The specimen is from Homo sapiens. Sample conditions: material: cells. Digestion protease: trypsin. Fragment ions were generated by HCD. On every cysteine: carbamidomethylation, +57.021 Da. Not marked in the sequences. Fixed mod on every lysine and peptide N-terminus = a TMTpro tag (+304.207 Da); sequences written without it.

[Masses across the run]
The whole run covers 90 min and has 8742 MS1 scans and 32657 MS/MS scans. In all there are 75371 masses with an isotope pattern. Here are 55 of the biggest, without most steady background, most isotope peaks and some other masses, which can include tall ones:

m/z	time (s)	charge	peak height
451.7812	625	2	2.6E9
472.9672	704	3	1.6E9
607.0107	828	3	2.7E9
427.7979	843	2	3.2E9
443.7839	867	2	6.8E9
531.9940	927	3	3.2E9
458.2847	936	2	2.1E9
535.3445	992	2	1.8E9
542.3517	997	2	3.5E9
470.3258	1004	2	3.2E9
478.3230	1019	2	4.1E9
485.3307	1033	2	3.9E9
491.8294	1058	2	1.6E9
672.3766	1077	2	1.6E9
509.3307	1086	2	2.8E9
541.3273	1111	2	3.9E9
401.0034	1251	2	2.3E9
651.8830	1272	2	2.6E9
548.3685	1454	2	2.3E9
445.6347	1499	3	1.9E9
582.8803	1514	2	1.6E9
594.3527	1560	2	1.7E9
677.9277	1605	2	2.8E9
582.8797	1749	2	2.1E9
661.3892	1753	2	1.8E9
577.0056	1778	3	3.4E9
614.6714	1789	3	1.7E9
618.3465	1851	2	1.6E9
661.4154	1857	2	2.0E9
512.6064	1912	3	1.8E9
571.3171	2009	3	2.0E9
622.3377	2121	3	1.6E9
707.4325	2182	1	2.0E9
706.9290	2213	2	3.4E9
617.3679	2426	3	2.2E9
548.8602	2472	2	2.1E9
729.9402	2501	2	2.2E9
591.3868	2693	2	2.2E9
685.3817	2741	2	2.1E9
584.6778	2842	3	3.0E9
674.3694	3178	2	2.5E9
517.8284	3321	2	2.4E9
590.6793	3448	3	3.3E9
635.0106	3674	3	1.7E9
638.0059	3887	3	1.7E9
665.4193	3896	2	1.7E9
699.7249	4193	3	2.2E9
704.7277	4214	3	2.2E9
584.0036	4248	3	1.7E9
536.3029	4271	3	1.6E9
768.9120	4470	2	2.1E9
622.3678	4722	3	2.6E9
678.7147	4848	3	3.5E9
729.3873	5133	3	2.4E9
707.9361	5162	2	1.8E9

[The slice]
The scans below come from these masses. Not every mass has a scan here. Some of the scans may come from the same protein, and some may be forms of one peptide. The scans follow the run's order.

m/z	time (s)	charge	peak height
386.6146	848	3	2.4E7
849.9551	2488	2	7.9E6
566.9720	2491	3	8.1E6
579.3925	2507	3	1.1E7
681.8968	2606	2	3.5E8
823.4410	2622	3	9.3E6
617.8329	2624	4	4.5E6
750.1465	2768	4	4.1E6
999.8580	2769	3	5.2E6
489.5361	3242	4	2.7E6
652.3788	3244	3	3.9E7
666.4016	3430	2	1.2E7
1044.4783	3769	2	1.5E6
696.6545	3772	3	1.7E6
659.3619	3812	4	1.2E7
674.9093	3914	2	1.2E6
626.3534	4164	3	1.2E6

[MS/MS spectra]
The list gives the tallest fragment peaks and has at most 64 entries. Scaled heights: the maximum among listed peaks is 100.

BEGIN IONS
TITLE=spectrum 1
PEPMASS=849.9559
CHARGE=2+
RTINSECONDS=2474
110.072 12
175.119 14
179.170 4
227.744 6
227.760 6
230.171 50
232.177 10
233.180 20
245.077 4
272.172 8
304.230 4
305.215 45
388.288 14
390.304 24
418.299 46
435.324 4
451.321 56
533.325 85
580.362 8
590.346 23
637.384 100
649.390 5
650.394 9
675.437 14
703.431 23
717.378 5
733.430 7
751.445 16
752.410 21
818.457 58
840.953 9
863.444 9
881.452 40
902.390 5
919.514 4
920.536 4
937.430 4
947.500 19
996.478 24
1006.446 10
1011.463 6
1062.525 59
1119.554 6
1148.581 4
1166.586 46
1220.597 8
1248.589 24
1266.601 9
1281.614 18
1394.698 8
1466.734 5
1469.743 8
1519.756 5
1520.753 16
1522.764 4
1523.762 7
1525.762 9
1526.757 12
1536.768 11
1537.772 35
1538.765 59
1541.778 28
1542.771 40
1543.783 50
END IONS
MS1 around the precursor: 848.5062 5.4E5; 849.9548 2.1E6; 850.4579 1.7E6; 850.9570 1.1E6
Peak labels: 451.321 y(1) +K, 580.362 y(2) +E, 637.384 y(3) +G, 752.410 y(4) +D, 881.452 y(5) +E, 996.478 y(6) +D, 1166.586 y(8) +GL, 1281.614 y(9) +D, 418.299 b(1) +L, 533.325 b(2) +D, 590.346 b(3) +G, 703.431 b(4) +L, 818.457 b(5) +D, 947.500 b(6) +E, 1062.525 b(7) +D, 1119.554 b(8) +G, 1248.589 b(9) +E, 863.444 y(5)-H2O, 1148.581 y(8)-H2O, 390.304 a(1), 675.437 a(4), 1220.597 a(9), 840.953 p-H2O++, 245.077 int(DE), 305.215 intact tag
Best candidate: LDGLDEDGEK (near certain)

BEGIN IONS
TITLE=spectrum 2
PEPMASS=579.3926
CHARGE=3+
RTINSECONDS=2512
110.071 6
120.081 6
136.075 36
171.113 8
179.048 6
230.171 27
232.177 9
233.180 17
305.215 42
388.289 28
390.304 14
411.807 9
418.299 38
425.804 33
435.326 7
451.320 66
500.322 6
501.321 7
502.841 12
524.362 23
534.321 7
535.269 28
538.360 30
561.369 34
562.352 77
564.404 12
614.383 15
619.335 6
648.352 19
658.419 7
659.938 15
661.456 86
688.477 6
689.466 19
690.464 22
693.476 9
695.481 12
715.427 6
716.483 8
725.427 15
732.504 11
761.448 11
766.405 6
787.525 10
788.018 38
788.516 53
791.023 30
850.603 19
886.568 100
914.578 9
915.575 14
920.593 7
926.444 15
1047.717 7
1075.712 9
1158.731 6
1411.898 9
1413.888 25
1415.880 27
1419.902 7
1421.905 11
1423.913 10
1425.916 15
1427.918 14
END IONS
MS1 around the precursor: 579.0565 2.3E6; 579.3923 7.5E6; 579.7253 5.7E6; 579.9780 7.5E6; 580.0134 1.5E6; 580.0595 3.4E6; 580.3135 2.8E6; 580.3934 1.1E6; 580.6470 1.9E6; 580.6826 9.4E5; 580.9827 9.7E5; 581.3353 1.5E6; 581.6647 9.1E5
Peak labels: 451.320 y(1) +K, 564.404 y(2) +L, 661.456 y(3) +P, 886.568 y(6) +PGA, 659.938 y(7)++ +K, 418.299 b(1) +L, 850.603 b(2) +K, 425.804 b(2)++, 502.841 b(4)++ +PG, 1075.712 b(5) +A, 538.360 b(5)++, 390.304 a(1), 1047.717 a(5), 658.419 int(KPGA), 305.215 intact tag
Best candidate: LKPGAPLK (very likely)

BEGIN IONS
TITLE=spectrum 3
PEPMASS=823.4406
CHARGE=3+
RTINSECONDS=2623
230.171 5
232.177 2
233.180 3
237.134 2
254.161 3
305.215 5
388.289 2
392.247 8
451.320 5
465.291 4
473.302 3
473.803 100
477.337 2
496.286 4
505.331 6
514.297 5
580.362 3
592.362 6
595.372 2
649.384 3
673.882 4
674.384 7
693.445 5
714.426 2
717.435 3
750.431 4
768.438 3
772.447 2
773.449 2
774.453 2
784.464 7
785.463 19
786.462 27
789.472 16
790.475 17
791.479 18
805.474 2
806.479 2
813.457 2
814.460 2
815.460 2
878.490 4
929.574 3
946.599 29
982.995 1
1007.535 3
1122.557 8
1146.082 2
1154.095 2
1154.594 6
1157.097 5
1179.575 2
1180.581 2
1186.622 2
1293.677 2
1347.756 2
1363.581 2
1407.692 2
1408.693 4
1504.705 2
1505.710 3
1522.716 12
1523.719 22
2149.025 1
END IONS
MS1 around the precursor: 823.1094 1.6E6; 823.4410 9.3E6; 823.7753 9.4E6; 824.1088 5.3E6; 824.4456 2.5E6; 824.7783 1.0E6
Peak labels: 451.320 y(1) +K, 580.362 y(2) +E, 693.445 y(3) +L, 946.599 y(5) +PR, 473.803 y(5)++, 673.882 y(9)++, 392.247 b(1) +S, 505.331 b(2) +L, 592.362 b(3) +S, 649.384 b(4) +G, 750.431 b(5) +T, 878.490 b(6) +Q, 1007.535 b(7) +E, 1122.557 b(8) +D, 1179.575 b(9) +G, 1407.692 b(11) +LD, 1522.716 b(12) +D, 929.574 y(5)-NH3, 465.291 y(5)-NH3++, 1504.705 b(12)-H2O, 477.337 a(2), 254.161 int(PR), 496.286 int(PRLE), 305.215 intact tag, 1180.581 b(9) M+1, 1408.693 b(11) M+1, 1505.710 b(12)-H2O M+1
Best candidate: SLSGTQEDGLDDPRLEK (near certain)

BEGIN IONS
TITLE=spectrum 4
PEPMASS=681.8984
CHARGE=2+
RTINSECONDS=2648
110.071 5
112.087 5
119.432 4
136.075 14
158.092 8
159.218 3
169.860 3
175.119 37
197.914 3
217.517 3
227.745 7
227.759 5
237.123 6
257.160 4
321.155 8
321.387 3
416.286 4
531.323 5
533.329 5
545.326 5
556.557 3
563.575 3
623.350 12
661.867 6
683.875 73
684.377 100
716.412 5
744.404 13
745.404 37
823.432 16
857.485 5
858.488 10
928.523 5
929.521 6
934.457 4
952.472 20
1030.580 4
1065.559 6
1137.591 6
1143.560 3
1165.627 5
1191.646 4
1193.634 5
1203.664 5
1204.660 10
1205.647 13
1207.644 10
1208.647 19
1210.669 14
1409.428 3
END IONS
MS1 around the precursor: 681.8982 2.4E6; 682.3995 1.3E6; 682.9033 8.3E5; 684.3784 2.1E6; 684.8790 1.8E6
Peak labels: none
Best candidate: unknown

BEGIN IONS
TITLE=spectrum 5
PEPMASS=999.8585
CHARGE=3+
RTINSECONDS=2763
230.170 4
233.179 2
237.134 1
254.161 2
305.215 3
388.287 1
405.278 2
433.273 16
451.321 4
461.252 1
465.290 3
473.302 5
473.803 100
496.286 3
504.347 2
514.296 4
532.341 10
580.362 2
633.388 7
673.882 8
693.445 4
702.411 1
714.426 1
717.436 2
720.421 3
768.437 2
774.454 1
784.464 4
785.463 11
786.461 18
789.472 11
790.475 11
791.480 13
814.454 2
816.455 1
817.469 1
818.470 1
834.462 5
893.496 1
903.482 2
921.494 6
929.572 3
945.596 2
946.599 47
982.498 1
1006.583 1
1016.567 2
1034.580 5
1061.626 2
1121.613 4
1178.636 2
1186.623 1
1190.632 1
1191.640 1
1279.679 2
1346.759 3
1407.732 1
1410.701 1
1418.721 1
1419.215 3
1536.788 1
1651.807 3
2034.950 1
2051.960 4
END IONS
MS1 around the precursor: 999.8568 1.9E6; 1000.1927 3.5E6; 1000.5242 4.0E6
Against scan 3, the neutral mass is about 529.25 Da heavier. The peaks in common include scan 3's y(1), y(2), y(3), y(5), y(5)++ and y(9)++. Shifted by that mass: that scan's b(1) to 921.494 (b(6) here), b(2) to 1034.580 (b(7) here), b(3) to 1121.613 (b(8) here), b(4) to 1178.636 (b(9) here), b(5) to 1279.679 (b(10) here).
Peak labels: 451.321 y(1) +K, 580.362 y(2) +E, 693.445 y(3) +L, 946.599 y(5) +PR, 473.803 y(5)++, 1061.626 y(6) +D, 1346.759 y(9) +GLD, 673.882 y(9)++, 982.498 y(15)++, 433.273 b(1) +Q, 532.341 b(2) +V, 633.388 b(3) +T, 720.421 b(4) +S, 834.462 b(5) +N, 921.494 b(6) +S, 1034.580 b(7) +L, 1121.613 b(8) +S, 1178.636 b(9) +G, 1279.679 b(10) +T, 1407.732 b(11) +Q, 1536.788 b(12) +E, 1651.807 b(13) +D, 2051.960 b(17), 929.572 y(5)-NH3, 465.290 y(5)-NH3++, 702.411 b(4)-H2O, 816.455 b(5)-H2O, 903.482 b(6)-H2O, 1016.567 b(7)-H2O, 2034.950 b(17)-NH3, 405.278 a(1), 504.347 a(2), 893.496 a(6), 1006.583 a(7), 254.161 int(PR), 496.286 int(PRLE), 305.215 intact tag
Best candidate: QVTSNSLSGTQEDGLDDPRLEK (near certain)

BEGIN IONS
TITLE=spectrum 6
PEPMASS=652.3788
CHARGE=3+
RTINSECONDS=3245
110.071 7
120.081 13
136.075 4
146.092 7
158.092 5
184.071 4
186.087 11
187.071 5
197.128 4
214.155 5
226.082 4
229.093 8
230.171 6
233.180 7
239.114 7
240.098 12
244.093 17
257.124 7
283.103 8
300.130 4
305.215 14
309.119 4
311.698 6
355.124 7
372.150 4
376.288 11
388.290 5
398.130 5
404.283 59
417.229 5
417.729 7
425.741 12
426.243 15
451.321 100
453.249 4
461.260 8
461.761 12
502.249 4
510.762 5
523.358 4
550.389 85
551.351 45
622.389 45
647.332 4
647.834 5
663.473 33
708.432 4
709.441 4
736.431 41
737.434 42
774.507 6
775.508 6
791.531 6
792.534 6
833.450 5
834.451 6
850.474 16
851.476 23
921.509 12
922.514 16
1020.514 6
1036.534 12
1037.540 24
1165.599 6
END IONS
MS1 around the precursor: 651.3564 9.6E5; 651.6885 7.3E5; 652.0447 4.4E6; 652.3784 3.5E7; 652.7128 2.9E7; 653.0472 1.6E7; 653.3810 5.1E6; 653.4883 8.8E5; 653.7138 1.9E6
Peak labels: 451.321 y(1) +K, 550.389 y(2) +V, 663.473 y(3) +L, 791.531 y(4) +Q, 404.283 b(1) +V, 551.351 b(2) +F, 622.389 b(3) +A, 736.431 b(4) +N, 850.474 b(5) +N, 921.509 b(6) +A, 1036.534 b(7) +D, 774.507 y(4)-NH3, 833.450 b(5)-NH3, 376.288 a(1), 523.358 a(2), 708.432 a(4), 158.092 int(AN-CO), 186.087 int(AN), 187.071 int(AD), 229.093 int(NN), 244.093 int(DQ), 257.124 int(QQ), 300.130 int(ANN), 372.150 int(DQQ), 120.081 immonium F, 305.215 intact tag, 792.534 y(4) M+1
Best candidate: VFANNADQQLVK (near certain)

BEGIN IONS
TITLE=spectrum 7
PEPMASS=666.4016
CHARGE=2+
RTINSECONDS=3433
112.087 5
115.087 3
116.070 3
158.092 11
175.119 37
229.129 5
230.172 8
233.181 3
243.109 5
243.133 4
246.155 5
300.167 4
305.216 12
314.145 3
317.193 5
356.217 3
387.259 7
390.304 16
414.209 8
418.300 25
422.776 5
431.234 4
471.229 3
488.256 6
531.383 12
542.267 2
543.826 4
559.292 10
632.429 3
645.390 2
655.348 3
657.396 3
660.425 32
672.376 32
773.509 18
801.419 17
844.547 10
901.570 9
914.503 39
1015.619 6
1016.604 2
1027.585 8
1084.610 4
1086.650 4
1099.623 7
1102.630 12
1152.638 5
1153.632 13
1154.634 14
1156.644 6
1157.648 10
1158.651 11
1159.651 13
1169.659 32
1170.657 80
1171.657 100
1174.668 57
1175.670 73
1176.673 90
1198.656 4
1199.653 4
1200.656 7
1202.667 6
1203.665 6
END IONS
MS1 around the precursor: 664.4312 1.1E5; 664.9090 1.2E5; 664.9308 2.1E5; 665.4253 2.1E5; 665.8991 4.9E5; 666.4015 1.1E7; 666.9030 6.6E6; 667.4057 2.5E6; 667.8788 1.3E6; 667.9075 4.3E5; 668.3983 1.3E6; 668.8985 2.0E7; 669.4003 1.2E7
Peak labels: 175.119 y(1) +R, 246.155 y(2) +A, 317.193 y(3) +A, 431.234 y(4) +N, 488.256 y(5) +G, 559.292 y(6) +A, 672.376 y(7) +L, 801.419 y(8) +E, 914.503 y(9) +L, 418.300 b(1) +I, 531.383 b(2) +L, 660.425 b(3) +E, 773.509 b(4) +L, 844.547 b(5) +A, 901.570 b(6) +G, 1015.619 b(7) +N, 1086.650 b(8) +A, 158.092 y(1)-NH3, 229.129 y(2)-NH3, 300.167 y(3)-NH3, 414.209 y(4)-NH3, 471.229 y(5)-NH3, 542.267 y(6)-NH3, 655.348 y(7)-NH3, 390.304 a(1), 632.429 a(3), 657.396 p-H2O++, 243.109 int(AGN), 314.145 int(AGNA), 356.217 int(LEL), 112.087 immonium R-NH3, 305.216 intact tag
Best candidate: ILELAGNAAR (near certain)

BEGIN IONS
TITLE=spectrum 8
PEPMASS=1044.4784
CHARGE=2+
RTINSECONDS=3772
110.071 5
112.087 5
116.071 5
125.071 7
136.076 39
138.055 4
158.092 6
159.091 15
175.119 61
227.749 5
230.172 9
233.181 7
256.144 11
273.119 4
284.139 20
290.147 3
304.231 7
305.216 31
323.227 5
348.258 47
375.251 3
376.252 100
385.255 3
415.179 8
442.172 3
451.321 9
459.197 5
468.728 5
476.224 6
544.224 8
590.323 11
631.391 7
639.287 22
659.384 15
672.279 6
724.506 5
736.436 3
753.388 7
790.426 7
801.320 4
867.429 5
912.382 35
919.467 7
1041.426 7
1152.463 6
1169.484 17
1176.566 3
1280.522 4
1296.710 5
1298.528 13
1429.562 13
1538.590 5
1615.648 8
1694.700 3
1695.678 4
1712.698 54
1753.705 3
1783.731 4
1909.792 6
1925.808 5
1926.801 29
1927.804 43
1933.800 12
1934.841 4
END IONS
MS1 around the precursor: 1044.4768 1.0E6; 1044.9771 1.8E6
Peak labels: 175.119 y(1) +R, 290.147 y(2) +D, 476.224 y(3) +W, 639.287 y(4) +Y, 912.382 y(7) +GSE, 1041.426 y(8) +E, 1169.484 y(9) +Q, 1298.528 y(10) +E, 1429.562 y(11) +M, 1615.648 y(12) +W, 1712.698 y(13) +P, 376.252 b(1) +A, 659.384 b(3) +PW, 790.426 b(4) +M, 919.467 b(5) +E, 1176.566 b(7) +QE, 158.092 y(1)-NH3, 273.119 y(2)-NH3, 459.197 y(3)-NH3, 1152.463 y(9)-NH3, 1280.522 y(10)-H2O, 1694.700 y(13)-H2O, 1695.678 y(13)-NH3, 348.258 a(1), 631.391 a(3), 256.144 int(PW-CO), 284.139 int(PW), 415.179 int(PWM), 544.224 int(PWME), 672.279 int(PWMEQ), 801.320 int(PWMEQE), 112.087 immonium R-NH3, 136.076 immonium Y, 159.091 immonium W, 305.216 intact tag
Best candidate: APWMEQEGSEYWDR (near certain)

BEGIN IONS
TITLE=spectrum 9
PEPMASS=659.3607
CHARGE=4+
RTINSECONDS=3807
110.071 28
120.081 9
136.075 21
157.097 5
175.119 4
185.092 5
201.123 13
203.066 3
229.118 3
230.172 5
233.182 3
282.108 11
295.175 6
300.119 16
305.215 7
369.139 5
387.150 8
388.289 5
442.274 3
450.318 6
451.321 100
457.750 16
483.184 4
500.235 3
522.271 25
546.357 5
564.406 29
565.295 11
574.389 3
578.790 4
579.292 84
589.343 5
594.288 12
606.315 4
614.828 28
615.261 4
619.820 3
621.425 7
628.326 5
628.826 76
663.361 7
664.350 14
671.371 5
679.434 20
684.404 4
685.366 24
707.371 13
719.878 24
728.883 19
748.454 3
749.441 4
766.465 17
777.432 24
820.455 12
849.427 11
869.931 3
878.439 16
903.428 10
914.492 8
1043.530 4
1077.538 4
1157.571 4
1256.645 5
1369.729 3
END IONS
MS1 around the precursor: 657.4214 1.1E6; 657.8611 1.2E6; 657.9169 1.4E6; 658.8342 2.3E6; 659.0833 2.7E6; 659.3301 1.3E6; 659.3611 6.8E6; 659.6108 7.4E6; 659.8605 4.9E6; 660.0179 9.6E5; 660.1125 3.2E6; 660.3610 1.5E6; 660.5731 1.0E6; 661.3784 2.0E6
Peak labels: 451.321 y(1) +K, 564.406 y(2) +I, 679.434 y(3) +D, 766.465 y(4) +S, 664.350 b(3) +TEE, 777.432 b(4) +I, 914.492 b(5) +H, 457.750 b(5)++, 1043.530 b(6) +E, 522.271 b(6)++, 1157.571 b(7) +N, 579.292 b(7)++, 1256.645 b(8) +V, 628.826 b(8)++, 1369.729 b(9) +I, 685.366 b(9)++, 728.883 b(10)++ +S, 878.439 b(13)++ +PSD, 748.454 y(4)-H2O, 749.441 y(4)-NH3, 619.820 b(8)-H2O++, 719.878 b(10)-H2O++, 869.931 b(13)-NH3++, 157.097 int(SP-CO), 185.092 int(SP), 201.123 int(IS), 203.066 int(SD), 229.118 int(DL), 282.108 int(PSD-H2O), 300.119 int(PSD), 387.150 int(SPSD), 500.235 int(PSDLS), 615.261 int(PSDLSD), 110.071 immonium H, 305.215 intact tag
Best candidate: TEEIHENVISPSDLSDIK (near certain)

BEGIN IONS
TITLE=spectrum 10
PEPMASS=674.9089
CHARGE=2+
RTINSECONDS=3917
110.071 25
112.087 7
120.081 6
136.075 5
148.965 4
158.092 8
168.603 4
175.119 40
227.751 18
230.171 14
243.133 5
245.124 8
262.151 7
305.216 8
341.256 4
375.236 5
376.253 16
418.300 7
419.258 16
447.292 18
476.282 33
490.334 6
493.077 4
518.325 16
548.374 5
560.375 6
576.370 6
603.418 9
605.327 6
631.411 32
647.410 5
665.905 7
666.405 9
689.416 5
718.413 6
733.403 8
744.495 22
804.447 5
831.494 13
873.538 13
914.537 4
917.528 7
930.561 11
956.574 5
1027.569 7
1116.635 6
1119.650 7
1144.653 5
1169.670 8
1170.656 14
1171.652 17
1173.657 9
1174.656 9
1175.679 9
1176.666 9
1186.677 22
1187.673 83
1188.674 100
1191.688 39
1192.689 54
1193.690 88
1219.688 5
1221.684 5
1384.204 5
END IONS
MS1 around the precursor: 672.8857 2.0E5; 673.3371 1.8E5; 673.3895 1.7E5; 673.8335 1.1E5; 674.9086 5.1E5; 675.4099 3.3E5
Peak labels: 175.119 y(1) +R, 262.151 y(2) +S, 375.236 y(3) +L, 476.282 y(4) +T, 605.327 y(5) +E, 718.413 y(6) +L, 831.494 y(7) +L, 930.561 y(8) +V, 419.258 b(1) +N, 518.325 b(2) +V, 631.411 b(3) +L, 744.495 b(4) +L, 873.538 b(5) +E, 158.092 y(1)-NH3, 245.124 y(2)-NH3, 956.574 b(6)-H2O, 490.334 a(2), 603.418 a(3), 665.905 p-H2O++, 666.405 p-NH3++, 112.087 immonium R-NH3, 305.216 intact tag
Best candidate: NVLLETLSR (near certain)

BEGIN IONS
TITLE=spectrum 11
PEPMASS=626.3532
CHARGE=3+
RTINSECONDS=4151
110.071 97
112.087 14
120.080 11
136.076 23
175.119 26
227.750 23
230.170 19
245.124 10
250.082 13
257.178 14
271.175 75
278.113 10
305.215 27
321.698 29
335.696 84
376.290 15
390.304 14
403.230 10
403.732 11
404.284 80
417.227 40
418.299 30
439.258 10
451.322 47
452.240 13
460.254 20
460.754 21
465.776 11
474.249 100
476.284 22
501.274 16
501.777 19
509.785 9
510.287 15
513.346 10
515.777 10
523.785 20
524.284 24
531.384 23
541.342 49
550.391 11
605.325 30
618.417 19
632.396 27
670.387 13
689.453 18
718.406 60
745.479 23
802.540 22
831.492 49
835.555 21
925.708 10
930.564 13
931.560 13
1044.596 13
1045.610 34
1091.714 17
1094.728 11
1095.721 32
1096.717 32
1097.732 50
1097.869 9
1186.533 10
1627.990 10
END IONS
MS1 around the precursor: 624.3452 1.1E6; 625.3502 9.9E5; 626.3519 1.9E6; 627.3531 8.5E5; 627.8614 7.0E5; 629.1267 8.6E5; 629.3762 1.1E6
Compared with scan 10, this peptide measures about 528.23 Da heavier. Recurring here: that scan's y(1), y(4), y(5), y(6), y(7) and y(8).
Peak labels: 175.119 y(1) +R, 476.284 y(4) +TLS, 605.325 y(5) +E, 718.406 y(6) +L, 831.492 y(7) +L, 930.564 y(8) +V, 1044.596 y(9) +N, 403.230 y(10)+++ +Y, 404.284 b(1) +V, 541.342 b(2) +H, 271.175 b(2)++, 670.387 b(3) +E, 335.696 b(3)++, 417.227 b(4)++ +Y, 474.249 b(5)++ +N, 523.785 b(6)++ +V, 245.124 y(2)-NH3, 376.290 a(1), 513.346 a(2), 278.113 int(YN), 110.071 immonium H, 112.087 immonium R-NH3, 136.076 immonium Y, 305.215 intact tag, 524.284 b(6)++ M+1, 931.560 y(8) M+1
Best candidate: VHEYNVLLETLSR (near certain)

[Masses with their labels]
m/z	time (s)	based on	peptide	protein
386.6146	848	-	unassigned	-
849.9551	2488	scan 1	LDGLDEDGEK	LRPAP1
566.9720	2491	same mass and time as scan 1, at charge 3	LDGLDEDGEK	LRPAP1
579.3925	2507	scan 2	LKPGAPLK	-
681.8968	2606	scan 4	unassigned	-
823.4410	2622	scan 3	SLSGTQEDGLDDPRLEK	LRPAP1
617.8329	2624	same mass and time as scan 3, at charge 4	SLSGTQEDGLDDPRLEK	LRPAP1
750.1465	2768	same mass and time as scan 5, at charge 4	QVTSNSLSGTQEDGLDDPRLEK	LRPAP1
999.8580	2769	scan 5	QVTSNSLSGTQEDGLDDPRLEK	LRPAP1
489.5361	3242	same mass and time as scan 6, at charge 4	VFANNADQQLVK	PCID2
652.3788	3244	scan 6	VFANNADQQLVK	PCID2
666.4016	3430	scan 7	ILELAGNAAR	H2AC6 (or a close relative)
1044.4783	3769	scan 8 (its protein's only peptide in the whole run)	APWMEQEGSEYWDR	HLA-E (rests on one peptide)
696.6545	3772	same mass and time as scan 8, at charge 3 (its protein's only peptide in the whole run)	APWMEQEGSEYWDR	HLA-E (rests on one peptide)
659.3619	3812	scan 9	TEEIHENVISPSDLSDIK	LRPAP1
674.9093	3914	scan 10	NVLLETLSR	LRPAP1
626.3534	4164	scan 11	VHEYNVLLETLSR	LRPAP1

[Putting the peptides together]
- Scans 1, 3, 5, 9, 10 and 11: 6 peptides of Alpha-2-macroglobulin receptor-associated protein (LRPAP1, P30533). These scans cover residues 98-107, 132-153 and 183-213 of its 357 residues.